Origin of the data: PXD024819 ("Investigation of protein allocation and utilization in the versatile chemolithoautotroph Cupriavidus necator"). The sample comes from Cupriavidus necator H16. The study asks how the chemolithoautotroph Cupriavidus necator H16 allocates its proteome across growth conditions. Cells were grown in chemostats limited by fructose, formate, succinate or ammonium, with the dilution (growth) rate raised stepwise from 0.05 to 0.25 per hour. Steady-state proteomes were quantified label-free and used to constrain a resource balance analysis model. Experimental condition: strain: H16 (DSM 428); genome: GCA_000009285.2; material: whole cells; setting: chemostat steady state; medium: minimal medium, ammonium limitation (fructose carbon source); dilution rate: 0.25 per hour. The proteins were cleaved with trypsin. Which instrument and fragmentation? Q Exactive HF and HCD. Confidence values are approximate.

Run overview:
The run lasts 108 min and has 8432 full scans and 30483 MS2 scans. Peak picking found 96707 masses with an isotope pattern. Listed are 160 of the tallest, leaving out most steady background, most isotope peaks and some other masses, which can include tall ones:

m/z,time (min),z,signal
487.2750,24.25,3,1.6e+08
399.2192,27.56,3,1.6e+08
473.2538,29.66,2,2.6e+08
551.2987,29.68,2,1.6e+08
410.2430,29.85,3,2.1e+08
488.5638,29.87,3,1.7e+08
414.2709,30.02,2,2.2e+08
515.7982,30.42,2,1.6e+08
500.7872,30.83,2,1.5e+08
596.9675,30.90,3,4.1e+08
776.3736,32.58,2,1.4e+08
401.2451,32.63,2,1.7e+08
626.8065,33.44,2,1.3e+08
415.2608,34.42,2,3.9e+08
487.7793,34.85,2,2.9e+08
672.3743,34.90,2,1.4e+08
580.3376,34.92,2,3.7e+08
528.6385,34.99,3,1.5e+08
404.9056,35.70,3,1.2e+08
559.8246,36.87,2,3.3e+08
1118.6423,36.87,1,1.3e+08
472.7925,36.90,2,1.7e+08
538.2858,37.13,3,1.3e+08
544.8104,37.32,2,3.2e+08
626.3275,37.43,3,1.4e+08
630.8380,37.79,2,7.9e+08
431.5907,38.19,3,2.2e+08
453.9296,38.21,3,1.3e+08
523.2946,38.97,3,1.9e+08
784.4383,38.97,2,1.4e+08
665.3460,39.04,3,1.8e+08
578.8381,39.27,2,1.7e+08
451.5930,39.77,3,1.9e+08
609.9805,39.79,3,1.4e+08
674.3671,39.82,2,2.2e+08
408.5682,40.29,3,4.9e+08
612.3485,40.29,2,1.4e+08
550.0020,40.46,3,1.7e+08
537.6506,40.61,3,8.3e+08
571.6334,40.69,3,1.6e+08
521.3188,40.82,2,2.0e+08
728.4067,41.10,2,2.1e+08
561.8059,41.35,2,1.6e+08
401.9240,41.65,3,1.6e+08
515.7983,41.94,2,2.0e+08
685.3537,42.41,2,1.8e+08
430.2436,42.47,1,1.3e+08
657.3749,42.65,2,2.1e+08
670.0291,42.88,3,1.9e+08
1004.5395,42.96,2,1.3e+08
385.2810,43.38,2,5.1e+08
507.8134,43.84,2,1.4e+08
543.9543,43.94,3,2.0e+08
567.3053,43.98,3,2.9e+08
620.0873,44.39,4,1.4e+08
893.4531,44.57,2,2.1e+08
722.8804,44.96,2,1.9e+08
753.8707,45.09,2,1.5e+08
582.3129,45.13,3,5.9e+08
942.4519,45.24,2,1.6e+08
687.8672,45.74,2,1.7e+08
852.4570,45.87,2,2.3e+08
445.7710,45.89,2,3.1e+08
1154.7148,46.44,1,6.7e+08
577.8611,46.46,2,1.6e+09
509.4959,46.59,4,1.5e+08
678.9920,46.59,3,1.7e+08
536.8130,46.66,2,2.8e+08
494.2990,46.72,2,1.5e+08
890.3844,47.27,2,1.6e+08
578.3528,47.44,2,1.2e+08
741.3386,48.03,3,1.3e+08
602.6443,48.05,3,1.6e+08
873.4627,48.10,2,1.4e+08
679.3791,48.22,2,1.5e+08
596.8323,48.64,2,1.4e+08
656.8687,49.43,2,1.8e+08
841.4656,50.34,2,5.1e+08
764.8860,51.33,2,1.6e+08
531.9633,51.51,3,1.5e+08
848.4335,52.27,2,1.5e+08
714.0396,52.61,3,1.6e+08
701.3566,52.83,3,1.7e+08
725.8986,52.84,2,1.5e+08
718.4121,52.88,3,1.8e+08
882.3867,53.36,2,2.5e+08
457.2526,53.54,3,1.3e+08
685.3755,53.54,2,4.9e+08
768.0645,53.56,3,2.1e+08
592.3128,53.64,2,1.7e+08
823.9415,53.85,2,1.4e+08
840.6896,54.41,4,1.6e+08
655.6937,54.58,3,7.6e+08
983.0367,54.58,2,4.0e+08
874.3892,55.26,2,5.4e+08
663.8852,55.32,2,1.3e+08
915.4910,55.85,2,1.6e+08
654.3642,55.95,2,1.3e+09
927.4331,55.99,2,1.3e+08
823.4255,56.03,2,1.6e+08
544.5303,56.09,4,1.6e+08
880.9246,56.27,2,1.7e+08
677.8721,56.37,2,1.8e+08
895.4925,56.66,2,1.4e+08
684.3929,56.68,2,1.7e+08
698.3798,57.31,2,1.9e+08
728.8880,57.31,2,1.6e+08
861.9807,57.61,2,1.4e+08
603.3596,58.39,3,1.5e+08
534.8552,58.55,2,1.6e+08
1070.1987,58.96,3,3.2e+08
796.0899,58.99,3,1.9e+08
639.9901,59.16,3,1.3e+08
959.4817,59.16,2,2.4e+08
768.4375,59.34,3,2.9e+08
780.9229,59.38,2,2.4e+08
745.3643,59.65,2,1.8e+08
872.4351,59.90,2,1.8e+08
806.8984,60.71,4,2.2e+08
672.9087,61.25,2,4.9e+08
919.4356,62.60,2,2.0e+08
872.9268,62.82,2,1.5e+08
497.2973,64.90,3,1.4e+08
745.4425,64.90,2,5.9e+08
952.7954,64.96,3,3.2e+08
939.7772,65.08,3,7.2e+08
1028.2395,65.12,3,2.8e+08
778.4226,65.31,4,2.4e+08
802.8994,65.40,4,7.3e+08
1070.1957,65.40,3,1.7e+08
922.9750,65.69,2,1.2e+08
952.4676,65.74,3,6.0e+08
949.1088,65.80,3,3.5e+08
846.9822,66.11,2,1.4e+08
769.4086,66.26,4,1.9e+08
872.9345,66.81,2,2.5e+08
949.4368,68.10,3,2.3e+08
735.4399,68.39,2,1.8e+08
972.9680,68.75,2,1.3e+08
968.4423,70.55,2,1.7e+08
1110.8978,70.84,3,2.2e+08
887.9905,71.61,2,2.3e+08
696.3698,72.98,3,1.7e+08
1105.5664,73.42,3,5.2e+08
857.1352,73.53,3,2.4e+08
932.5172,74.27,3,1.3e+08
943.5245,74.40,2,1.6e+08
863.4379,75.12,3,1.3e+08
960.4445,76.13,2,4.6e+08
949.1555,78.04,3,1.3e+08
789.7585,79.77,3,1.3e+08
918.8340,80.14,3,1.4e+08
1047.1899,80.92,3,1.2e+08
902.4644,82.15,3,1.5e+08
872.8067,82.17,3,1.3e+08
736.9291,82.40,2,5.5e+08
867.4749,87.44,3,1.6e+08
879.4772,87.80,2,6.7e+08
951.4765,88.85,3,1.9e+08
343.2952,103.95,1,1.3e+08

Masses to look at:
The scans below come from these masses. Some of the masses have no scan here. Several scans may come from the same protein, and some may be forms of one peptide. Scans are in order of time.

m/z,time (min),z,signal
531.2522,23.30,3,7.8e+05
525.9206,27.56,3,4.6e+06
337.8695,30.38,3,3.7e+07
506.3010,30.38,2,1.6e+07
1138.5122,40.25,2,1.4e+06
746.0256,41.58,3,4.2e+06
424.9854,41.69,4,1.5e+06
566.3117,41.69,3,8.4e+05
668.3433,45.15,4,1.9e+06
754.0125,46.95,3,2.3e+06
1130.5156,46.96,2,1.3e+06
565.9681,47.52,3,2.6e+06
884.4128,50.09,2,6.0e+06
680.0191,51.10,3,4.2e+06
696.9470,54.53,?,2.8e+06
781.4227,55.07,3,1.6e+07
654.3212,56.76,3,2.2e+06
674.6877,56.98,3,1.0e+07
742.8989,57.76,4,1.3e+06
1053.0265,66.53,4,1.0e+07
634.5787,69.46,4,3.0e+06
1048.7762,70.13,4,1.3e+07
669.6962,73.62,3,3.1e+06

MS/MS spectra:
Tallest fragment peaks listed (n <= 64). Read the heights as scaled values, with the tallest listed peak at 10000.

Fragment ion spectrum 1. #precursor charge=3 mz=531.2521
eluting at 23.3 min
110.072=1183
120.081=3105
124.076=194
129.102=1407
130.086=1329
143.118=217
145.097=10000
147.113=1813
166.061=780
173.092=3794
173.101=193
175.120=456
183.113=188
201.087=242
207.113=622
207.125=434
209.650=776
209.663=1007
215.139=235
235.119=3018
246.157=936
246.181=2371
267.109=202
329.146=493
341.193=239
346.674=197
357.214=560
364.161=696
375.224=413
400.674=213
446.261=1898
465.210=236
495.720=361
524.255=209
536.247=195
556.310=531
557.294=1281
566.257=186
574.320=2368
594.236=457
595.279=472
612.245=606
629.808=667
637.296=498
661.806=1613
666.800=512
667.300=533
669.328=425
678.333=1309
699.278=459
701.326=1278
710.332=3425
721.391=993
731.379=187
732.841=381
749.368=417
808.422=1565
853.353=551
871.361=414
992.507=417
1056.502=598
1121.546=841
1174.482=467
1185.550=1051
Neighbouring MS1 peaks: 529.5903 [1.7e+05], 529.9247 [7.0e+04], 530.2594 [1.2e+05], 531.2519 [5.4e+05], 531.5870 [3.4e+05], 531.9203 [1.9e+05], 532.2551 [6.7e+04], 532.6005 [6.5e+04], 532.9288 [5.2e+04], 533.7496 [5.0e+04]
Suggested sequence: TAPHETM[Oxidation]SFQAEVK
Match probability: 0.99
Protein: Chaperone protein HtpG (htpG, Q0K8D7)
Fragment matches: H immonium = 110.072, F immonium = 120.081, y1-H2O = 129.102, y1-NH3 = 130.086, a2 = 145.097, y1 = 147.113, b2 = 173.092, internal AE = 201.087, internal PH-CO = 207.125, internal PH = 235.119, y2 = 246.181, internal HE = 267.109, internal QAE = 329.146, y3-H2O = 357.214, internal PHE = 364.161, y3 = 375.224, y4 = 446.261, internal PHET = 465.210, b5 = 536.247, y5-H2O = 556.310, y5-NH3 = 557.294, y5 = 574.320, internal PHETM[Oxidation] = 612.245, y11-CH4SO 2+ = 629.808, b6 = 637.296, y11 2+ = 661.806, y12-CH4SO 2+ = 678.333, internal PHETM[Oxidation]S = 699.278, y12-H2O 2+ = 701.326, y12 2+ = 710.332, y6 = 721.391, y7 = 808.422, b8-H2O = 853.353, b8 = 871.361, y9-CH4SO = 992.507, y9 = 1056.502, y10-CH4SO = 1121.546, y10 = 1185.550

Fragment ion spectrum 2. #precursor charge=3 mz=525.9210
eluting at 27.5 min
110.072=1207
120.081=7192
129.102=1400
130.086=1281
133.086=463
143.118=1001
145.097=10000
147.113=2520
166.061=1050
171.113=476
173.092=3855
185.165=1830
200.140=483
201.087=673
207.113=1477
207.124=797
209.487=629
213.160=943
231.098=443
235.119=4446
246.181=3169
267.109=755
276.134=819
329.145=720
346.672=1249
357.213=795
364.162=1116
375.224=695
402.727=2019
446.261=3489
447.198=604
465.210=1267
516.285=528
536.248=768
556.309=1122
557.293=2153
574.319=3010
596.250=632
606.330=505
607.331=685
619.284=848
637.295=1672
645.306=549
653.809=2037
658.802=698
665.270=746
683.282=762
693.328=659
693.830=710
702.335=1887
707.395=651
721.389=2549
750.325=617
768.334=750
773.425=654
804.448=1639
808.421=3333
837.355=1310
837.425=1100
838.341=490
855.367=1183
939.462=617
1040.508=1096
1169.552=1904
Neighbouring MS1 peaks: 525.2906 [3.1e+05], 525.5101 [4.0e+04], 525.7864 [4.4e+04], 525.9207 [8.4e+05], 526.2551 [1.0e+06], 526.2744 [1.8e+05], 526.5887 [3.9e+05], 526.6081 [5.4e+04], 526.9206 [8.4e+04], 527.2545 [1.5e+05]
Relative to scan 1, the neutral mass is about 15.99 Da lighter. Shared peaks include that scan's b6, y1, y2, y3, y4, y5, y6 and y7. Shifted by that mass, divided by the ion's charge: that scan's b8 to 855.367, y9 to 1040.508, y10 to 1169.552, y11 2+ to 653.809, y12 2+ to 702.335.
Suggested sequence: TAPHETMSFQAEVK
Match probability: 0.99
Protein: Chaperone protein HtpG (htpG, Q0K8D7)
Fragment matches: H immonium = 110.072, F immonium = 120.081, y1-H2O = 129.102, y1-NH3 = 130.086, a2 = 145.097, y1 = 147.113, b2 = 173.092, internal AE = 201.087, internal PH-CO = 207.124, internal ET = 231.098, internal PH = 235.119, y2 = 246.181, internal HE = 267.109, internal FQ = 276.134, internal QAE = 329.145, y3-H2O = 357.213, internal PHE = 364.162, y3 = 375.224, y4 = 446.261, internal PHET = 465.210, b5 = 536.248, y5-H2O = 556.309, y5-NH3 = 557.293, y5 = 574.319, internal PHETM = 596.250, b6-H2O = 619.284, b6 = 637.295, y11 2+ = 653.809, internal PHETMS = 683.282, y12-H2O 2+ = 693.328, y12-H2O 2+ isotope = 693.830, y12 2+ = 702.335, y6 = 721.389, b7-H2O = 750.325, b7 = 768.334, y7 = 808.421, b8-H2O = 837.355, b8 = 855.367, y8 = 939.462, y9 = 1040.508, y10 = 1169.552

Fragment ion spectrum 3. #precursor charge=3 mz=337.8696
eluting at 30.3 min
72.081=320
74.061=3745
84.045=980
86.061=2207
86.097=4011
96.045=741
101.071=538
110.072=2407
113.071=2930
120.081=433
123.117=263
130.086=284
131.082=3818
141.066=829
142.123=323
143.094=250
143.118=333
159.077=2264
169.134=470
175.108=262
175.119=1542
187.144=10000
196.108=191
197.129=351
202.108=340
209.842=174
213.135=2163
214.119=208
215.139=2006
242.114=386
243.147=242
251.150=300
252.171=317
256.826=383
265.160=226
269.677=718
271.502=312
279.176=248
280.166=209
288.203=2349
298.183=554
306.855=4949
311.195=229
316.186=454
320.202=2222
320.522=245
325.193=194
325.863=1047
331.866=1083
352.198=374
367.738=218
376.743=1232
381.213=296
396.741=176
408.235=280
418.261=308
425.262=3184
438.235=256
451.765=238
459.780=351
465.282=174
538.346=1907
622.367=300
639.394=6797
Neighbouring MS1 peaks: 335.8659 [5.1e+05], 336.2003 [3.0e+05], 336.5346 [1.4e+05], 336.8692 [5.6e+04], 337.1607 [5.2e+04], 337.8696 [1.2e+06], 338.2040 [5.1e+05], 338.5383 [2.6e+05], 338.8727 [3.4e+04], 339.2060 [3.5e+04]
Suggested sequence: GTTITLHLR
Match probability: 0.99
Protein: Chaperone protein HtpG (htpG, Q0K8D7)
Fragment matches: T immonium = 74.061, L/I immonium = 86.097, H immonium = 110.072, a2 = 131.082, b2-H2O = 141.066, b2 = 159.077, y1 = 175.119, internal TI-CO = 187.144, internal TI-H2O = 197.129, y3 2+ = 213.135, internal TI = 215.139, b3-H2O = 242.114, internal LH = 251.150, y4 2+ = 269.677, y2 = 288.203, y5-H2O 2+ = 311.195, internal TTI = 316.186, y5 2+ = 320.202, p-H2O 3+ = 331.866, internal TLH = 352.198, y6-H2O 2+ = 367.738, y6 2+ = 376.743, y3-NH3 = 408.235, y7-H2O 2+ = 418.261, y3 = 425.262, internal ITLH = 465.282, y4 = 538.346, y5-NH3 = 622.367, y5 = 639.394

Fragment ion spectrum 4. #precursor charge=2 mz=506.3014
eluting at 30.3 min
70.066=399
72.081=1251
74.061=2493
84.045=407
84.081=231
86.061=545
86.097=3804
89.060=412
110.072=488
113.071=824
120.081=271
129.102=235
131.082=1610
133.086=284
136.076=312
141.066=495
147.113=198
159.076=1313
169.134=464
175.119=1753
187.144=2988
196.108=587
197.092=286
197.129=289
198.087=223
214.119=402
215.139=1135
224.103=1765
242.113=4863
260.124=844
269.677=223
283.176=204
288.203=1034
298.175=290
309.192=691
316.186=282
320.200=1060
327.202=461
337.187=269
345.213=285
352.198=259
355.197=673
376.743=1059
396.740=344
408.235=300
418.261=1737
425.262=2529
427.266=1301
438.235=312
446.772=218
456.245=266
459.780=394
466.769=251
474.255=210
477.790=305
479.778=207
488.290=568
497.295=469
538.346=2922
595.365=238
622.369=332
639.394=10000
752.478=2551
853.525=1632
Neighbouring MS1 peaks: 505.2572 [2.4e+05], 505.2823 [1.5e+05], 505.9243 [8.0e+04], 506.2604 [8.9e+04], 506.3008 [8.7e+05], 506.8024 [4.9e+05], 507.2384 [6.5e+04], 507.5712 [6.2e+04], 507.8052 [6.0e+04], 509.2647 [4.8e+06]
Same neutral mass as scan 3, in a different charge state and at about the same time. Shared peaks include that scan's y1, y2, y3, y4, y4 2+, y5, y5 2+ and y6 2+.
Suggested sequence: GTTITLHLR
Match probability: 0.99
Protein: Chaperone protein HtpG (htpG, Q0K8D7)
Fragment matches: T immonium = 74.061, L/I immonium = 86.097, H immonium = 110.072, a2 = 131.082, b2-H2O = 141.066, b2 = 159.076, y1 = 175.119, internal TI-CO = 187.144, internal TI-H2O = 197.129, internal TI = 215.139, b3-H2O = 242.113, b3 = 260.124, y4 2+ = 269.677, y2 = 288.203, internal TTI-H2O = 298.175, internal TTI = 316.186, y5 2+ = 320.200, internal TLH = 352.198, b4-H2O = 355.197, y6 2+ = 376.743, y3-NH3 = 408.235, y7-H2O 2+ = 418.261, y3 = 425.262, y7 2+ = 427.266, b5-H2O = 456.245, b5 = 474.255, y8 2+ = 477.790, p-H2O 2+ = 497.295, y4 = 538.346, y5-NH3 = 622.369, y5 = 639.394, y6 = 752.478, y7 = 853.525

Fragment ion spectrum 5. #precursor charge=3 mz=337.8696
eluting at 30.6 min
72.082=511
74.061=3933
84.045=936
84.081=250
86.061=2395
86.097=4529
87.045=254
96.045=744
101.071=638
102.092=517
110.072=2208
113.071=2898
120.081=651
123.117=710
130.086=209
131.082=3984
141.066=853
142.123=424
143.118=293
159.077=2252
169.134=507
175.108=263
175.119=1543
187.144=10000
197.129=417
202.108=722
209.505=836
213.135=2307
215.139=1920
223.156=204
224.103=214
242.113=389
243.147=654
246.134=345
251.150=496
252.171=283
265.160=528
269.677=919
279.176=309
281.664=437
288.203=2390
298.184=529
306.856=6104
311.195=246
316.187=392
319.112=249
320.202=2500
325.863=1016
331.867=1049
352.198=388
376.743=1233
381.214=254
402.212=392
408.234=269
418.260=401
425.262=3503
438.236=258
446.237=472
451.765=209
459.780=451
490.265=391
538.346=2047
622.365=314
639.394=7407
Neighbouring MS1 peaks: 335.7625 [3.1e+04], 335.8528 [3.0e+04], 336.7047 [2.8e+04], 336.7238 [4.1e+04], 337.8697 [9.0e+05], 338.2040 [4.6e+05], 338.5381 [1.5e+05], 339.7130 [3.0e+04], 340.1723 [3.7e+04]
The same precursor as scan 3 and at about the same time. The peaks in common include scan 3's y2, y3, y3 2+, y4, y4 2+, y5, y5 2+ and y6 2+.
Suggested sequence: GTTITLHLR
Match probability: 0.99
Protein: Chaperone protein HtpG (htpG, Q0K8D7)
Fragment matches: T immonium = 74.061, L/I immonium = 86.097, H immonium = 110.072, a2 = 131.082, b2-H2O = 141.066, b2 = 159.077, y1 = 175.119, internal TI-CO = 187.144, internal TI-H2O = 197.129, y3 2+ = 213.135, internal TI = 215.139, internal LH-CO = 223.156, b3-H2O = 242.113, internal LH = 251.150, y4 2+ = 269.677, y2 = 288.203, y5-H2O 2+ = 311.195, internal TTI = 316.187, y5 2+ = 320.202, p-H2O 3+ = 331.867, internal TLH = 352.198, y6 2+ = 376.743, y3-NH3 = 408.234, y7-H2O 2+ = 418.260, y3 = 425.262, y4 = 538.346, y5-NH3 = 622.365, y5 = 639.394

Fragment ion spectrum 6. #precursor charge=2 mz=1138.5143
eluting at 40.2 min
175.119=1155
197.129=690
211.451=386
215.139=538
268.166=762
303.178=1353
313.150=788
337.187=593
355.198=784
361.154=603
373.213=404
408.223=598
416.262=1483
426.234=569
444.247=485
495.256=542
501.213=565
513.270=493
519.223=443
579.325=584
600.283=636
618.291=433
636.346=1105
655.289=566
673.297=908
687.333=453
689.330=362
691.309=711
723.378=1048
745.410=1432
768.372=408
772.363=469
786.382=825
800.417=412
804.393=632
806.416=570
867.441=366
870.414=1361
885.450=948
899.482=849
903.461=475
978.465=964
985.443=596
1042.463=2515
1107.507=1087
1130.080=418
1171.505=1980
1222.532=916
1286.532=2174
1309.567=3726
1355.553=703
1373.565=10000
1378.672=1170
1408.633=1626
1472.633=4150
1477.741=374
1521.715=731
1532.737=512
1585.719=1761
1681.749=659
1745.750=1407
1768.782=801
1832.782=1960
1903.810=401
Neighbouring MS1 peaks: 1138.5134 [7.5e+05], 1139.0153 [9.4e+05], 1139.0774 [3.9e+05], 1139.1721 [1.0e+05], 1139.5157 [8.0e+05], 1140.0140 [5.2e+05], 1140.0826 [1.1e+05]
Suggested sequence: LTASASC[Carbamidomethyl]LVSDEGDM[Oxidation]SGYLQR
Match probability: 0.99
Protein: Chaperone protein HtpG (htpG, Q0K8D7)
Fragment matches: y1 = 175.119, b2-H2O = 197.129, b2 = 215.139, b3-H2O = 268.166, y2 = 303.178, b4-H2O = 355.198, internal SC[Carbamidomethyl]L = 361.154, b4 = 373.213, y3 = 416.262, b5-H2O = 426.234, b5 = 444.247, b6-H2O = 513.270, y4 = 579.325, y5 = 636.346, b7-H2O = 673.297, b7 = 691.309, y6 = 723.378, b8-H2O = 786.382, b8 = 804.393, y7-CH4SO = 806.416, y7 = 870.414, b9-H2O = 885.450, b9 = 903.461, y9-CH4SO = 978.465, y8 = 985.443, y9 = 1042.463, y10-CH4SO = 1107.507, y10 = 1171.505, y11-CH4SO = 1222.532, y11 = 1286.532, y12-CH4SO = 1309.567, y12-H2O = 1355.553, y12 = 1373.565, y13-CH4SO = 1408.633, y13 = 1472.633, y14-CH4SO = 1521.715, y14 = 1585.719, y15-CH4SO = 1681.749, y15 = 1745.750, y16-CH4SO = 1768.782, y16 = 1832.782, y17 = 1903.810

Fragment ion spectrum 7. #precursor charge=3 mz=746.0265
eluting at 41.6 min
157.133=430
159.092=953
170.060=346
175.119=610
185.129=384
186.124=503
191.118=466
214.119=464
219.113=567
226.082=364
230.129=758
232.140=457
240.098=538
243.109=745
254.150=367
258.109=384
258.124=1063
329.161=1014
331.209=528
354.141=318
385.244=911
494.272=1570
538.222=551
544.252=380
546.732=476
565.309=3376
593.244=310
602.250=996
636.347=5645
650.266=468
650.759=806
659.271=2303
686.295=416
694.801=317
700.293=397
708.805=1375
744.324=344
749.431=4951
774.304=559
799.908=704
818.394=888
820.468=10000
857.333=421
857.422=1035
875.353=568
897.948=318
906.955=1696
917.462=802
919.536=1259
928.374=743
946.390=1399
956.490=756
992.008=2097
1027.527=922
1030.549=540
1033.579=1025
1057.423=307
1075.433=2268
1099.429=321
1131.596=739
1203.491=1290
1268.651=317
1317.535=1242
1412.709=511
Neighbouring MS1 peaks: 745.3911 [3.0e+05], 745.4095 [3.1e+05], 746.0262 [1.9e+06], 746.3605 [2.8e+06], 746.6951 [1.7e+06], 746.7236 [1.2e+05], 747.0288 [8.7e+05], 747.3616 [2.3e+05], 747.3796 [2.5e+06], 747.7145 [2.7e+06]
Suggested sequence: FASTHN[Deamidated]DTAEQNVALAAYVGR
Match probability: 0.90
Protein: Chaperone protein HtpG (htpG, Q0K8D7)
Fragment matches: internal AL-CO = 157.133, y1 = 175.119, internal AL = 185.129, internal NV-CO = 186.124, a2 = 191.118, internal NV = 214.119, b2 = 219.113, y2 = 232.140, internal EQ-H2O = 240.098, internal QN = 243.109, internal EQ = 258.109, y3 = 331.209, internal THN[Deamidated] = 354.141, y4 = 494.272, b10 2+ = 538.222, b5 = 544.252, y5 = 565.309, b11-H2O 2+ = 593.244, b11 2+ = 602.250, y6 = 636.347, b12-H2O 2+ = 650.266, b12-NH3 2+ = 650.759, b13-NH3 2+ = 700.293, b13 2+ = 708.805, b14 2+ = 744.324, y7 = 749.431, b7 = 774.304, y8 = 820.468, b8 = 875.353, y9 = 919.536, b9-H2O = 928.374, b9 = 946.390, y10 = 1033.579, b10-H2O = 1057.423, b10 = 1075.433, b11 = 1203.491, b12 = 1317.535

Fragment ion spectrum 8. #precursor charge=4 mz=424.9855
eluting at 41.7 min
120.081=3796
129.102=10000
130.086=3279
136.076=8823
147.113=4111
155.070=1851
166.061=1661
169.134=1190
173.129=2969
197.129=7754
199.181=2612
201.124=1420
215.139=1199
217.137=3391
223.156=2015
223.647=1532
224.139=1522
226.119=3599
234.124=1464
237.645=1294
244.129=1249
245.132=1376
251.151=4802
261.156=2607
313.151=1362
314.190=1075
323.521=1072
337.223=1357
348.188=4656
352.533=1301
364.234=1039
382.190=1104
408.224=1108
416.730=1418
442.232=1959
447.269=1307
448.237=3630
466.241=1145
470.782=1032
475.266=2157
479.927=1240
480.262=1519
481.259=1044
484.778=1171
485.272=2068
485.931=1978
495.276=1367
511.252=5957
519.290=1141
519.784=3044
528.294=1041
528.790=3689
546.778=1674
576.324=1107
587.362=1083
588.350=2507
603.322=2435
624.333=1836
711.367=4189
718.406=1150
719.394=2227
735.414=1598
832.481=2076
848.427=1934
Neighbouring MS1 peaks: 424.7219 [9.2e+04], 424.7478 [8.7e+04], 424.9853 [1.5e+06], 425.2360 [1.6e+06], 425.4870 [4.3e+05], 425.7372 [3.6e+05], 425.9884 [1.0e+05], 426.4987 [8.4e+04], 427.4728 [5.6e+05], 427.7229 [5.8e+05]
Suggested sequence: QLLHLMIHSLYSNK
Match probability: 0.99
Protein: Chaperone protein HtpG (htpG, Q0K8D7)
Fragment matches: y1-H2O = 129.102, y1-NH3 = 130.086, Y immonium = 136.076, y1 = 147.113, internal SL-CO = 173.129, internal SL = 201.124, internal LM-CO = 217.137, internal LH-CO = 223.156, b2-H2O = 224.139, b4-H2O 2+ = 237.645, y2-NH3 = 244.129, internal LM = 245.132, internal LH = 251.151, y2 = 261.156, b3-H2O = 337.223, y3 = 348.188, internal LLH = 364.234, internal HLM = 382.190, y11 3+ = 448.237, b4-NH3 = 475.266, y8 2+ = 481.259, b8-H2O 2+ = 484.778, b8-NH3 2+ = 485.272, y12 3+ = 485.931, internal LHLM = 495.276, y4 = 511.252, b9-H2O 2+ = 528.294, b9-NH3 2+ = 528.790, y9 2+ = 546.778, b5-H2O = 587.362, b5-NH3 = 588.350, y10 2+ = 603.322, y5 = 624.333, y6 = 711.367, b6-H2O = 718.406, b6-NH3 = 719.394, b7-NH3 = 832.481, y7 = 848.427

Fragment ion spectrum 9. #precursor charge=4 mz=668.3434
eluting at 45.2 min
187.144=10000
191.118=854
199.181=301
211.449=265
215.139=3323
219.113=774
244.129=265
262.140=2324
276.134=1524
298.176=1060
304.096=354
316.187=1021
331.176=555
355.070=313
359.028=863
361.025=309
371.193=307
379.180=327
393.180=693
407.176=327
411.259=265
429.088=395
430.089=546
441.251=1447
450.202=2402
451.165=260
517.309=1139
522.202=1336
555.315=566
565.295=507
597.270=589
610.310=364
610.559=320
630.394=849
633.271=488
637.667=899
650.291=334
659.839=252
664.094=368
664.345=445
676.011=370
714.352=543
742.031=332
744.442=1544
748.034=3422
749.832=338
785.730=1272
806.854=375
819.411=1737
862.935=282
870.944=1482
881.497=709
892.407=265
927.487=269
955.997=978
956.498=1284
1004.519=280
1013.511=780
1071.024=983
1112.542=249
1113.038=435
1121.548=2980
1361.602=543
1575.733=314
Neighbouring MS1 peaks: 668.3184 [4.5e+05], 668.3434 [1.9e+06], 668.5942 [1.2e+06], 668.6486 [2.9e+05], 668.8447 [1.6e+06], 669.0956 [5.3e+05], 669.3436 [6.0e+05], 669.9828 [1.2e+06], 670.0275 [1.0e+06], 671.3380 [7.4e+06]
Suggested sequence: TLTITDN[Deamidated]GIGMSRDEAIHNLGTIAR
Match probability: 0.98
Protein: Chaperone protein HtpG (htpG, Q0K8D7)
Fragment matches: a2 = 187.144, b2 = 215.139, b3-H2O = 298.176, b3 = 316.187, b4-H2O = 411.259, y8 2+ = 441.251, y5 = 517.309, y6 = 630.394, y18 3+ = 637.667, p-NH3 4+ = 664.094, p-NH3 4+ isotope = 664.345, y19 3+ = 676.011, y20 3+ = 714.352, y7 = 744.442, y21 3+ = 748.034, y22 3+ = 785.730, y23 3+ = 819.411, y16 2+ = 870.944, y8 = 881.497, y17 2+ = 927.487, y18 2+ = 955.997, y18 2+ isotope = 956.498, y19 2+ = 1013.511, y20 2+ = 1071.024, y21-H2O 2+ = 1112.542, y21-NH3 2+ = 1113.038, y21 2+ = 1121.548

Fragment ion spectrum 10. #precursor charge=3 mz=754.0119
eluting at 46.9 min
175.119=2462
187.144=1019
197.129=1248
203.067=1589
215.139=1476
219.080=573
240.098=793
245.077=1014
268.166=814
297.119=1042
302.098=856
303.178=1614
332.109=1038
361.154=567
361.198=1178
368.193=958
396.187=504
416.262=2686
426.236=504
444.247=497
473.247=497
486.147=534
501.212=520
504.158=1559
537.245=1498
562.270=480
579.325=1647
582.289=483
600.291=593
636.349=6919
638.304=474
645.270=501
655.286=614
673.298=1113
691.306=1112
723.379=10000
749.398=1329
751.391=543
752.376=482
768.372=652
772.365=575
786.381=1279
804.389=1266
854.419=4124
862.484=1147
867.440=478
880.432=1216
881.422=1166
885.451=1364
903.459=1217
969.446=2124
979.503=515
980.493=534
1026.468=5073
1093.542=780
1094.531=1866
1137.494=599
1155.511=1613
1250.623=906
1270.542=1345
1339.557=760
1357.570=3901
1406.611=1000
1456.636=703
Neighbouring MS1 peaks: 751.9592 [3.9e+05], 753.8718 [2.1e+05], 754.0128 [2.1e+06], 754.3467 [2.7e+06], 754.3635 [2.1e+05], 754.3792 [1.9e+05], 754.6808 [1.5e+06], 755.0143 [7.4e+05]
Against scan 6, the neutral mass is about 16.00 Da lighter. Shared peaks include scan 6's b8, b9, y1, y2, y3, y4, y5 and y6. Shifted by that mass: that scan's y7 to 854.419, y8 to 969.446, y9 to 1026.468, y10 to 1155.511, y11 to 1270.542.
Suggested sequence: LTASASC[Carbamidomethyl]LVSDEGDMSGYLQR
Match probability: 0.99
Protein: Chaperone protein HtpG (htpG, Q0K8D7)
Fragment matches: y1 = 175.119, a2 = 187.144, b2-H2O = 197.129, internal SD = 203.067, b2 = 215.139, internal MS = 219.080, internal DE = 245.077, b3-H2O = 268.166, internal DEG = 302.098, y2 = 303.178, internal SDE = 332.109, internal SC[Carbamidomethyl]L = 361.154, y3 = 416.262, b5-H2O = 426.236, b5 = 444.247, y4 = 579.325, y5 = 636.349, b7-H2O = 673.298, b7 = 691.306, y6 = 723.379, b8-H2O = 786.381, b8 = 804.389, y7 = 854.419, b9-H2O = 885.451, b9 = 903.459, y8 = 969.446, y9 = 1026.468, y10-H2O = 1137.494, y10 = 1155.511, y11 = 1270.542, y12-H2O = 1339.557, y12 = 1357.570, b14 = 1406.611, y13 = 1456.636

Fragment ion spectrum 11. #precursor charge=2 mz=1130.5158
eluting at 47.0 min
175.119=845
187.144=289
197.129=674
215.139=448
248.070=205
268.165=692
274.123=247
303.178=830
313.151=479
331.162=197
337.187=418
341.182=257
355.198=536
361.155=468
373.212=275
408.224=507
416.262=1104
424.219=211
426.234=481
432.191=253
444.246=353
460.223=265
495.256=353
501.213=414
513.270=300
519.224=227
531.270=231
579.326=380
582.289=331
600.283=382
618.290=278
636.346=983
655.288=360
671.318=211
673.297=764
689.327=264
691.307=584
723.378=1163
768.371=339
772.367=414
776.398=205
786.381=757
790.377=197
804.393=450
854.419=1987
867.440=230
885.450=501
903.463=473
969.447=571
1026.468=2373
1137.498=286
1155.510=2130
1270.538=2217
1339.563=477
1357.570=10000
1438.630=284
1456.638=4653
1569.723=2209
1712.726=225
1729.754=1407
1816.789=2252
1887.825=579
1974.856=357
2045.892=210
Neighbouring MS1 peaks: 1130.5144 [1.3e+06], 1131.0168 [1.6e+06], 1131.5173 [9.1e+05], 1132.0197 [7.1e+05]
The same neutral mass as scan 10, at another charge and at about the same time. Recurring here: that scan's y6, y7, y8, y9, y10, y11, y12 and y13.
Suggested sequence: LTASASC[Carbamidomethyl]LVSDEGDMSGYLQR
Match probability: 0.99
Protein: Chaperone protein HtpG (htpG, Q0K8D7)
Fragment matches: y1 = 175.119, a2 = 187.144, b2-H2O = 197.129, b2 = 215.139, internal SC[Carbamidomethyl] = 248.070, b3-H2O = 268.165, internal C[Carbamidomethyl]L = 274.123, y2 = 303.178, internal TASA = 331.162, b4-H2O = 355.198, internal SC[Carbamidomethyl]L = 361.155, b4 = 373.212, y3 = 416.262, b5-H2O = 426.234, internal ASC[Carbamidomethyl]L = 432.191, b5 = 444.246, internal SC[Carbamidomethyl]LV = 460.223, b6-H2O = 513.270, y4 = 579.326, y5 = 636.346, b7-H2O = 673.297, b7 = 691.307, y6 = 723.378, a8 = 776.398, b8-H2O = 786.381, b8 = 804.393, y7 = 854.419, b9-H2O = 885.450, b9 = 903.463, y8 = 969.447, y9 = 1026.468, y10-H2O = 1137.498, y10 = 1155.510, y11 = 1270.538, y12-H2O = 1339.563, y12 = 1357.570, y13-H2O = 1438.630, y13 = 1456.638, y14 = 1569.723, y15-NH3 = 1712.726, y15 = 1729.754, y16 = 1816.789, y17 = 1887.825, y18 = 1974.856, y19 = 2045.892

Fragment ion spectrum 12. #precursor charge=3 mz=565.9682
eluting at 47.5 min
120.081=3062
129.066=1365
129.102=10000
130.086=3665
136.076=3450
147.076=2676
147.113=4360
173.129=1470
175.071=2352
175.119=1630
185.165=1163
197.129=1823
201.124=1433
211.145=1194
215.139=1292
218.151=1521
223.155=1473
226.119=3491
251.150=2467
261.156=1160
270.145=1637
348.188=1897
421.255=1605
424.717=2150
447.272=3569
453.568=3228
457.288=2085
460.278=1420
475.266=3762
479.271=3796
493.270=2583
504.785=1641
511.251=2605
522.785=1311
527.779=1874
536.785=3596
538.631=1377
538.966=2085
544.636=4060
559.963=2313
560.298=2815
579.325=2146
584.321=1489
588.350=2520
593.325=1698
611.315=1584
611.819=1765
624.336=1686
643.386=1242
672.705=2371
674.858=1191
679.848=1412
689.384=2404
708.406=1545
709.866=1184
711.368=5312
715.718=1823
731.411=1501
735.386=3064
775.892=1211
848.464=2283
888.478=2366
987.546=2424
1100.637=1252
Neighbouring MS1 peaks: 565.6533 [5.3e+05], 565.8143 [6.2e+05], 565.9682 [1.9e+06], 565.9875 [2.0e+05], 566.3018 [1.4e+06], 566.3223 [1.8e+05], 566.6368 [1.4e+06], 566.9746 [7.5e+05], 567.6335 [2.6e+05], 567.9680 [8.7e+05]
Against scan 8, the neutral mass is about 1.03 Da lighter. Recurring here: that scan's y1, y2, y3, y4, y5 and y6.
Suggested sequence: [Gln->pyro-Glu]-QLLHLM[Oxidation]IHSLYSNK
Match probability: 0.99
Protein: Chaperone protein HtpG (htpG, Q0K8D7)
Fragment matches: y1-H2O = 129.102, y1-NH3 = 130.086, Y immonium = 136.076, y1 = 147.113, internal SL-CO = 173.129, a2 = 197.129, internal SL = 201.124, internal LH-CO = 223.155, internal LH = 251.150, y2 = 261.156, y3 = 348.188, y7 2+ = 424.717, a4 = 447.272, y11 3+ = 453.568, b4 = 475.266, b8 2+ = 493.270, y4 = 511.251, b9-H2O 2+ = 527.779, b9 2+ = 536.785, p-CH4SO 3+ = 544.636, p-H2O 3+ = 559.963, p-NH3 3+ = 560.298, b10-H2O 2+ = 584.321, b5 = 588.350, b10 2+ = 593.325, y10 2+ = 611.315, y10 2+ isotope = 611.819, y5 = 624.336, b11 2+ = 674.858, y11 2+ = 679.848, b12-NH3 2+ = 709.866, y6 = 711.368, b6 = 735.386, b7 = 848.464
Likely interfering peptide: SSLVAHLVAQTQLEAK (3+), giving b2 = 175.071, y2 = 218.151, y4 = 460.278, y6 = 689.384, b7 = 708.406, y8 = 888.478, y9 = 987.546, y10 = 1100.637

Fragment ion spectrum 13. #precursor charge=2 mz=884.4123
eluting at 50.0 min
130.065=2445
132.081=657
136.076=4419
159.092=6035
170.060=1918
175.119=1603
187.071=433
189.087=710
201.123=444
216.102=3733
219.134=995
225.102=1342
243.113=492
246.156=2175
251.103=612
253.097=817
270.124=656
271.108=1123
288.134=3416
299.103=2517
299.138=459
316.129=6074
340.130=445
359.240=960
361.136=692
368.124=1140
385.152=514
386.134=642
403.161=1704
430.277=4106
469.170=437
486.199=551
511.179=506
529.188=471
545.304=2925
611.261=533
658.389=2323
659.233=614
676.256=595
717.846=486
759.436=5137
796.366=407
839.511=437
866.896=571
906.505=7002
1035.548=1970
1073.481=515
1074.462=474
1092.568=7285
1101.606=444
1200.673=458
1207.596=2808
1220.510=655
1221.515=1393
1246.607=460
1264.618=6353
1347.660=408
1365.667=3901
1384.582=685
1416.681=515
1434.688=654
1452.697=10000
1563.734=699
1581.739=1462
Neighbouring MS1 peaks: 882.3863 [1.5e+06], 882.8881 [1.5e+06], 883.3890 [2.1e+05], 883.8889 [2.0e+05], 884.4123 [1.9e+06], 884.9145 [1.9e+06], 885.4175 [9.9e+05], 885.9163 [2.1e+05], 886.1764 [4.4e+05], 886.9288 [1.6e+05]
Suggested sequence: WESTGDGEFTIDAIAR
Match probability: 0.99
Protein: Chaperone protein HtpG (htpG, Q0K8D7)
Fragment matches: W immonium = 159.092, y1 = 175.119, internal GE = 187.071, internal ST = 189.087, y2 = 246.156, a2 = 288.134, b2 = 316.129, y3 = 359.240, internal STGD = 361.136, b3-H2O = 385.152, b3 = 403.161, y4 = 430.277, b4-H2O = 486.199, y5 = 545.304, y6 = 658.389, b6 = 676.256, y14-H2O 2+ = 717.846, y7 = 759.436, y8 = 906.505, y9 = 1035.548, y10 = 1092.568, y11 = 1207.596, y12-H2O = 1246.607, y12 = 1264.618, y13-H2O = 1347.660, y13 = 1365.667, y14-H2O = 1434.688, y14 = 1452.697, y15-H2O = 1563.734, y15 = 1581.739

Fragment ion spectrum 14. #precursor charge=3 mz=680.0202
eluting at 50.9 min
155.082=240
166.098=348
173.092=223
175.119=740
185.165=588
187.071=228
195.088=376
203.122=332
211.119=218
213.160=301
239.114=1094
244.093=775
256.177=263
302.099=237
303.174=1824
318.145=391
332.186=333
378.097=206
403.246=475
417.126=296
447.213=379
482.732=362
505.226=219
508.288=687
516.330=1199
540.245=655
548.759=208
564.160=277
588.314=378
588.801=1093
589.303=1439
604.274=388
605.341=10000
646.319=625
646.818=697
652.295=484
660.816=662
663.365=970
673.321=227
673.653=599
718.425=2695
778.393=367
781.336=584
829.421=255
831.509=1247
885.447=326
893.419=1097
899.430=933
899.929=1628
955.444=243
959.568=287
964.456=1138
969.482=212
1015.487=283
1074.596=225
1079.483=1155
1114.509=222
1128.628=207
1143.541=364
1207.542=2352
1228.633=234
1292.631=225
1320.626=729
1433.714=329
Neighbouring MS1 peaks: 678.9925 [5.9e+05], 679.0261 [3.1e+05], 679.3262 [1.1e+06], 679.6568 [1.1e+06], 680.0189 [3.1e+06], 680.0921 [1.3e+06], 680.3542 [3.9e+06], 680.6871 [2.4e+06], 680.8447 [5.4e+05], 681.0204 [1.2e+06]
Suggested sequence: RVFIM[Oxidation]DDADQLLPGYLR
Match probability: 0.99
Protein: Chaperone protein HtpG (htpG, Q0K8D7)
Fragment matches: internal PG = 155.082, y1 = 175.119, internal DA = 187.071, internal DQ = 244.093, b2 = 256.177, internal DDA = 302.099, y5 2+ = 303.174, internal PGY = 318.145, b5 2+ = 332.186, internal M[Oxidation]DD = 378.097, b3 = 403.246, internal DDAD = 417.126, b7 2+ = 447.213, b8 2+ = 482.732, y4 = 508.288, b4 = 516.330, b9 2+ = 540.245, y5-NH3 = 588.314, b10 2+ = 604.274, y5 = 605.341, b11 2+ = 660.816, b5 = 663.365, y6 = 718.425, b6 = 778.393, b7-CH4SO = 829.421, y7 = 831.509, b7 = 893.419, y8 = 959.568, b8 = 964.456, b9-CH4SO = 1015.487, y9 = 1074.596, b9 = 1079.483, b10-CH4SO = 1143.541, b10 = 1207.542, a11 = 1292.631, b11 = 1320.626, b12 = 1433.714

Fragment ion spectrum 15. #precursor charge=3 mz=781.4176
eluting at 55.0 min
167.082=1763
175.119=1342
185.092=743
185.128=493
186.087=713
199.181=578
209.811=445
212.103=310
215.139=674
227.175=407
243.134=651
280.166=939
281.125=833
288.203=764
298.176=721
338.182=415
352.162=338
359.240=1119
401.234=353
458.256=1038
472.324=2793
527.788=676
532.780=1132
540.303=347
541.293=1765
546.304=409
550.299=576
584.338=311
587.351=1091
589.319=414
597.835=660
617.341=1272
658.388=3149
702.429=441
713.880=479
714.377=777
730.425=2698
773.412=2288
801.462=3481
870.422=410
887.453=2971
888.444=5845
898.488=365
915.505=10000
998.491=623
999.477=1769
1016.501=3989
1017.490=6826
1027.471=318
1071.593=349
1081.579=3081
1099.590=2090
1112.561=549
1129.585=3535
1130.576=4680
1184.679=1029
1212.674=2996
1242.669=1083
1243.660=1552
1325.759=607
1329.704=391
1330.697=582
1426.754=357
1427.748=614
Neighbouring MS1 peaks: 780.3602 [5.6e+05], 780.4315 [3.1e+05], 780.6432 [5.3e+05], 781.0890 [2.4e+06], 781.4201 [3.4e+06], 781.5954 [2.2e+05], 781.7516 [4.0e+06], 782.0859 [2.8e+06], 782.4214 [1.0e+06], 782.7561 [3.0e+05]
Suggested sequence: LRFEAIANPSLLENDADLAIR selected as M+1
Match probability: 0.60
Other candidates: LRFEAIANPSLLEN[Deamidated]DADLAIR, 0.30
The 1 Da shift has two readings: isotope or deamidation.
Protein: Chaperone protein HtpG (htpG, Q0K8D7)
Fragment matches for the first candidate: internal PS-H2O = 167.082, y1 = 175.119, internal PS = 185.092, internal AI = 185.128, internal AN = 186.087, internal LL-CO = 199.181, internal NP = 212.103, internal LE-CO = 215.139, internal LL = 227.175, internal LE = 243.134, internal PSL-H2O = 280.166, y2 = 288.203, internal PSL = 298.176, y3 = 359.240, b7 2+ = 401.234, b8 2+ = 458.256, y4 = 472.324, internal PSLLE = 540.303, b10-H2O 2+ = 541.293, b4 = 546.304, b10 2+ = 550.299, y5 = 587.351, b11-H2O 2+ = 597.835, b5 = 617.341, y6 = 658.388, a6 = 702.429, y13 2+ = 713.880, y13 2+ isotope = 714.377, b6 = 730.425, y7 = 773.412, b7 = 801.462, y8 = 887.453, y17 2+ = 898.488, b8 = 915.505, y9-H2O = 998.491, y9-NH3 = 999.477, y9 = 1016.501, a10 = 1071.593, b10-H2O = 1081.579, b10 = 1099.590, y10-NH3 = 1112.561, y10 = 1129.585, a11 = 1184.679, b11 = 1212.674, y11 = 1242.669, b12 = 1325.759, y12 = 1329.704, y12 isotope = 1330.697, y13 = 1426.754, y13 isotope = 1427.748

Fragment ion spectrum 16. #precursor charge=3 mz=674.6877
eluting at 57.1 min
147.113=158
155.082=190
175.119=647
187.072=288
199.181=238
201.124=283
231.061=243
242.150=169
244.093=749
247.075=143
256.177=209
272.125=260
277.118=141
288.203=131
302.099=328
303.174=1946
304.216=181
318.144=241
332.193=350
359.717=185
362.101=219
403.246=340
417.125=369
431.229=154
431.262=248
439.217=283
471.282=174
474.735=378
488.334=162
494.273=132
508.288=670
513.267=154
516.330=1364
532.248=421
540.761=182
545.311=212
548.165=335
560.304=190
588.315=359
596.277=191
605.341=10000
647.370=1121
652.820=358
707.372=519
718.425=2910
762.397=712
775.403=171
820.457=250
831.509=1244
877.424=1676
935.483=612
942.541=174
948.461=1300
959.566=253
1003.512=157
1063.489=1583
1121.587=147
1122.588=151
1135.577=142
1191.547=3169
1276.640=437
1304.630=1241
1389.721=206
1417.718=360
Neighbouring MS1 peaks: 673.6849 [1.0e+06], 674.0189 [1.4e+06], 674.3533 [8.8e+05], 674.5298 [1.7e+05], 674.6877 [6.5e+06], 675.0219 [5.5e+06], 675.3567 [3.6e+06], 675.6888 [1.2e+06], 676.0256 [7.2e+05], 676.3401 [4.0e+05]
Compared with scan 14, the neutral mass is about 16.00 Da lighter. Shared peaks include scan 14's b4, y1, y4, y5, y5 2+, y6, y7 and y8. Moved by the same mass, divided by the ion's charge: that scan's b5 to 647.370, b6 to 762.397, b7 to 877.424, b7 2+ to 439.217, b8 to 948.461.
Suggested sequence: RVFIMDDADQLLPGYLR
Match probability: 0.99
Protein: Chaperone protein HtpG (htpG, Q0K8D7)
Fragment matches: internal PG = 155.082, y1 = 175.119, internal DA = 187.072, internal DD = 231.061, internal QL = 242.150, internal DQ = 244.093, internal MD = 247.075, b2 = 256.177, y2 = 288.203, internal DDA = 302.099, y5 2+ = 303.174, internal PGY = 318.144, y6 2+ = 359.717, internal MDD = 362.101, b3 = 403.246, internal DDAD = 417.125, internal LPGY = 431.229, b7 2+ = 439.217, b8 2+ = 474.735, a4 = 488.334, y4 = 508.288, b4 = 516.330, b9 2+ = 532.248, y5-NH3 = 588.315, b10 2+ = 596.277, y5 = 605.341, b5 = 647.370, b11 2+ = 652.820, y6 = 718.425, b6 = 762.397, y7 = 831.509, b7 = 877.424, y8-NH3 = 942.541, b8 = 948.461, y8 = 959.566, b9 = 1063.489, b10 = 1191.547, a11 = 1276.640, b11 = 1304.630, a12 = 1389.721, b12 = 1417.718
Likely interfering peptide: AAELQAGGSLSVDLFEVGQK (3+), giving y1 = 147.113, b3 = 272.125, y3 = 332.193, y4 = 431.262, b5 = 513.267, y5 = 560.304, y6 = 707.372, y7 = 820.457, y8 = 935.483, y10 = 1121.587

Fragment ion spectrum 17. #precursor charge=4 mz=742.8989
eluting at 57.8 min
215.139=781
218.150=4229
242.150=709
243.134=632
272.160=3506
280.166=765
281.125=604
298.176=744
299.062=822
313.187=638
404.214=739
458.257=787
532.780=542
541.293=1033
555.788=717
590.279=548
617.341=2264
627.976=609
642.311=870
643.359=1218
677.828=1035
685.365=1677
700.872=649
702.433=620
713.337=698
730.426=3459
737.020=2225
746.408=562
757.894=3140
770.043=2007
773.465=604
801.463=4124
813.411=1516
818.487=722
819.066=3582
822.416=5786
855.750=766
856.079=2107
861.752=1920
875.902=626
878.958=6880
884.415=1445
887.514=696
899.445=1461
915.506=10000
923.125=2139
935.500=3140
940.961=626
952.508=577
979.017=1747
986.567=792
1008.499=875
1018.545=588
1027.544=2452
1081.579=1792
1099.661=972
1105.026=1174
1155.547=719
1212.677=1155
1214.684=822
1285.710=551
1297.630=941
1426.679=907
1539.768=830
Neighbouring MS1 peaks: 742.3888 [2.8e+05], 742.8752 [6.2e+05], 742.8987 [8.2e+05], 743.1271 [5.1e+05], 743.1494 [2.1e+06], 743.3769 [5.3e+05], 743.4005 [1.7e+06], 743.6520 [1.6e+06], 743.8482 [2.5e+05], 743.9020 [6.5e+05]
Suggested sequence: LRFEAIANPSLLENDADLAIRIEADAK
Match probability: 0.99
Protein: Chaperone protein HtpG (htpG, Q0K8D7)
Fragment matches: internal LE-CO = 215.139, y2 = 218.150, internal LE = 243.134, internal PSL-H2O = 280.166, internal PSL = 298.176, y4 = 404.214, b8 2+ = 458.257, b10-H2O 2+ = 541.293, b5 = 617.341, y12 2+ = 643.359, y19 3+ = 685.365, y13 2+ = 700.872, a6 = 702.433, b6 = 730.426, y14 2+ = 757.894, a7 = 773.465, b7 = 801.463, y15-H2O 2+ = 813.411, y15 2+ = 822.416, y16 2+ = 878.958, a8 = 887.514, b8 = 915.506, y17 2+ = 935.500, y26 3+ = 952.508, y18 2+ = 979.017, y9 = 986.567, b10-H2O = 1081.579, b11 = 1212.677, y11 = 1214.684, y12 = 1285.710

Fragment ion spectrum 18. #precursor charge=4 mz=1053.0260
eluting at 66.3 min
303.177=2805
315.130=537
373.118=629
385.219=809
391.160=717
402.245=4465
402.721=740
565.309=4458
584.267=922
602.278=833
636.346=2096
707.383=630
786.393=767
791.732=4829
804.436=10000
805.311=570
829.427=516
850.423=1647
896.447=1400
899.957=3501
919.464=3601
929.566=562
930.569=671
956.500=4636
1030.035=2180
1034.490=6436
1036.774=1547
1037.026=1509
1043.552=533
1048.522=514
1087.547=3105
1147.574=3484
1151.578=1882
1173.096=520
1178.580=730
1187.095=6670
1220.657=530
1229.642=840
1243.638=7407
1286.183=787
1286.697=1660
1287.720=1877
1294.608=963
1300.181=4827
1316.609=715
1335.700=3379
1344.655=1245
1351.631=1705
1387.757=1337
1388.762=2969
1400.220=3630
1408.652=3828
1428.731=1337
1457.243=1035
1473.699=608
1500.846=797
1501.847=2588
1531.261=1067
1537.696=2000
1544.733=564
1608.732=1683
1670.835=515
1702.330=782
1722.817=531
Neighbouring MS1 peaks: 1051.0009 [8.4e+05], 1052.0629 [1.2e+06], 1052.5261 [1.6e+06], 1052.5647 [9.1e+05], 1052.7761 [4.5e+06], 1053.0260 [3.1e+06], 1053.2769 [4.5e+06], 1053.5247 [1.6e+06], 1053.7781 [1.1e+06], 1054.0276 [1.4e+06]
Suggested sequence: LRDLPEGDAFSDRVQVLFDQALLAEGGM[Oxidation]LDDPAAYVQR selected as M+2
Match probability: 0.99
Protein: Chaperone protein HtpG (htpG, Q0K8D7)
Fragment matches: y2 = 303.177, internal DQA = 315.130, b3 = 385.219, internal FDQ = 391.160, y3 = 402.245, y7 2+ = 402.721, y4 = 565.309, y5 = 636.346, y6 = 707.383, b14 2+ = 786.393, b21 3+ = 791.732, y7 = 804.436, b22 3+ = 829.427, b15 2+ = 850.423, b8 = 896.447, b16 2+ = 899.957, y8 = 919.464, b17 2+ = 956.500, b18 2+ = 1030.035, y9 = 1034.490, b19 2+ = 1087.547, y10 = 1147.574, b20 2+ = 1151.578, b21-NH3 2+ = 1178.580, b21 2+ = 1187.095, b22 2+ = 1243.638, y11 = 1294.608, b23 2+ = 1300.181, b12 = 1316.609, b24 2+ = 1335.700, y13-CH4SO = 1344.655, y12 = 1351.631, b25 2+ = 1400.220, y13 = 1408.652, b26 2+ = 1428.731, b27 2+ = 1457.243, y14-CH4SO = 1473.699, y14 = 1537.696, y15-CH4SO = 1544.733, y15 = 1608.732, b31 2+ = 1702.330

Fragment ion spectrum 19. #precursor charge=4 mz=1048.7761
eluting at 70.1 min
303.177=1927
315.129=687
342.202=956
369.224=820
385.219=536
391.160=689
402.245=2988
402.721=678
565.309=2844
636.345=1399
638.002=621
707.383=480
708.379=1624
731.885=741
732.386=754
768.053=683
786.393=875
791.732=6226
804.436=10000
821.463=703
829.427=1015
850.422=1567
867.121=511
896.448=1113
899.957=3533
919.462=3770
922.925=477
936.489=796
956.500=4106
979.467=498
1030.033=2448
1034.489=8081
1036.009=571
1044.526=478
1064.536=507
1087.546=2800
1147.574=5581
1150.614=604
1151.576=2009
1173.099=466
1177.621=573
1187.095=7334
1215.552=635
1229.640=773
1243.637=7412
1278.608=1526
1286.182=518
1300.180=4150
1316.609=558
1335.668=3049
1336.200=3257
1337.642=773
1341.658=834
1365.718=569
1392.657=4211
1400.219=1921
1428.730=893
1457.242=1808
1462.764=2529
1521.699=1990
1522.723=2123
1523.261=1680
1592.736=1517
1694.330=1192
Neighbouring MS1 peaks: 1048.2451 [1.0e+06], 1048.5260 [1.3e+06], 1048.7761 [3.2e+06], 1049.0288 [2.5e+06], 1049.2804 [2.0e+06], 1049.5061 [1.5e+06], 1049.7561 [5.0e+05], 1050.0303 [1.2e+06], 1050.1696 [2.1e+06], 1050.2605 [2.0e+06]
Suggested sequence: LRDLPEGDAFSDRVQVLFDQALLAEGGMLDDPAAYVQR selected as M+1
Match probability: 0.99
Protein: Chaperone protein HtpG (htpG, Q0K8D7)
Fragment matches: y2 = 303.177, internal DQA = 315.129, b3 = 385.219, internal FDQ = 391.160, y3 = 402.245, y7 2+ = 402.721, y4 = 565.309, y5 = 636.345, b17 3+ = 638.002, y6 = 707.383, b20 3+ = 768.053, b14 2+ = 786.393, b21 3+ = 791.732, y7 = 804.436, b22 3+ = 829.427, b15 2+ = 850.422, b23 3+ = 867.121, b8 = 896.448, b16 2+ = 899.957, y8 = 919.462, b17 2+ = 956.500, b18 2+ = 1030.033, y9 = 1034.489, b19 2+ = 1087.546, y10 = 1147.574, b20 2+ = 1151.576, b21 2+ = 1187.095, b22 2+ = 1243.637, y11 = 1278.608, b23 2+ = 1300.180, b12 = 1316.609, y13 = 1392.657, b25 2+ = 1400.219, b26 2+ = 1428.730, b27 2+ = 1457.242, y14 = 1521.699, y15 = 1592.736, b31 2+ = 1694.330

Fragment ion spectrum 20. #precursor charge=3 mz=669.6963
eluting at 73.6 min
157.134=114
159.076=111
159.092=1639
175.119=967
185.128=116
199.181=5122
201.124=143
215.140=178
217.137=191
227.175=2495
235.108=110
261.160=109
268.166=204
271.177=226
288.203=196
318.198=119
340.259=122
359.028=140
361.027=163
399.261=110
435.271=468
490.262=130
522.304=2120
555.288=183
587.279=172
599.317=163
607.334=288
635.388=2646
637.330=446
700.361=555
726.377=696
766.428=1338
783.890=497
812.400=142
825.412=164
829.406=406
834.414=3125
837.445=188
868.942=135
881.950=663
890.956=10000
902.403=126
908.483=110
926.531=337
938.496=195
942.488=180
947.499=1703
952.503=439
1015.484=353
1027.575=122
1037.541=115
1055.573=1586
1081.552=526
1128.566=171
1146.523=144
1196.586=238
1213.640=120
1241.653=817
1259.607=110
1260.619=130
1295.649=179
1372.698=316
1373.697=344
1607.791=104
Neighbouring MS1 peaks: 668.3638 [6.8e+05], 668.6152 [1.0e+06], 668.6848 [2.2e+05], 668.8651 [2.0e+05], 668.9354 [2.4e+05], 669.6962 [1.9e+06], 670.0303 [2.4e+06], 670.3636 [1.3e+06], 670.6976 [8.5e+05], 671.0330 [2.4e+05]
Suggested sequence: LLLTDRVDEWMLSFLR
Match probability: 0.99
Protein: Chaperone protein HtpG (htpG, Q0K8D7)
Fragment matches: W immonium = 159.092, y1 = 175.119, a2 = 199.181, internal LS = 201.124, internal LT = 215.140, b2 = 227.175, internal SF = 235.108, internal FL = 261.160, y2-NH3 = 271.177, y2 = 288.203, y5 2+ = 318.198, b3 = 340.259, y3 = 435.271, y4 = 522.304, y5 = 635.388, y11 2+ = 726.377, y6 = 766.428, y12 2+ = 783.890, y13-H2O 2+ = 825.412, y13 2+ = 834.414, y14-H2O 2+ = 881.950, y14 2+ = 890.956, b8 = 926.531, y15-H2O 2+ = 938.496, y15 2+ = 947.499, y7 = 952.503, a9 = 1027.575, b9 = 1055.573, y8 = 1081.552, y9 = 1196.586, b10 = 1241.653, y10 = 1295.649, b11 = 1372.698, b11 isotope = 1373.697

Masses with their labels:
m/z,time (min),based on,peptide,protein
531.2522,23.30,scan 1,TAPHETM[Oxidation]SFQAEVK,htpG
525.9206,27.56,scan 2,TAPHETMSFQAEVK,htpG
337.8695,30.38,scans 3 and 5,GTTITLHLR,htpG
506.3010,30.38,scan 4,GTTITLHLR,htpG
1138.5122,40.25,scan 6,LTASASC[Carbamidomethyl]LVSDEGDM[Oxidation]SGYLQR,htpG
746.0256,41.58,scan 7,FASTHN[Deamidated]DTAEQNVALAAYVGR,htpG
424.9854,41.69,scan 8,QLLHLMIHSLYSNK,htpG
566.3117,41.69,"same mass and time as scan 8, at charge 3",QLLHLMIHSLYSNK,htpG
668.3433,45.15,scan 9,TLTITDN[Deamidated]GIGMSRDEAIHNLGTIAR,htpG
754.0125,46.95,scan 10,LTASASC[Carbamidomethyl]LVSDEGDMSGYLQR,htpG
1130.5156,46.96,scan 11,LTASASC[Carbamidomethyl]LVSDEGDMSGYLQR,htpG
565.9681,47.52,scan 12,[Gln->pyro-Glu]-QLLHLM[Oxidation]IHSLYSNK,htpG
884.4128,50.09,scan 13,WESTGDGEFTIDAIAR,htpG
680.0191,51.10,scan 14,RVFIM[Oxidation]DDADQLLPGYLR,htpG
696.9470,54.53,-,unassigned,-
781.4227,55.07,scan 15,LRFEAIANPSLLENDADLAIR selected as M+1 (uncertain),htpG
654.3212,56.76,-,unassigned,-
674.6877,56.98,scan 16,RVFIMDDADQLLPGYLR,htpG
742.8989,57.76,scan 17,LRFEAIANPSLLENDADLAIRIEADAK,htpG
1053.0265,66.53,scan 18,LRDLPEGDAFSDRVQVLFDQALLAEGGM[Oxidation]LDDPAAYVQR selected as M+2,htpG
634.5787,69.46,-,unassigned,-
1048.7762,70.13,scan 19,LRDLPEGDAFSDRVQVLFDQALLAEGGMLDDPAAYVQR selected as M+1,htpG
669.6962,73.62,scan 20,LLLTDRVDEWMLSFLR,htpG

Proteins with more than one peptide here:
- Scans 1, 2, 3, 4, 5, 6, 7, 8, 9, 10, 11, 12, 13, 14, 15, 16, 17, 18, 19 and 20: 12 peptides of Chaperone protein HtpG (htpG, Q0K8D7). These scans cover residues 2-29, 47-73, 76-100, 155-170, 174-182, 308-324, 411-431, 467-482, 542-562 and 590-627 of its 633 residues.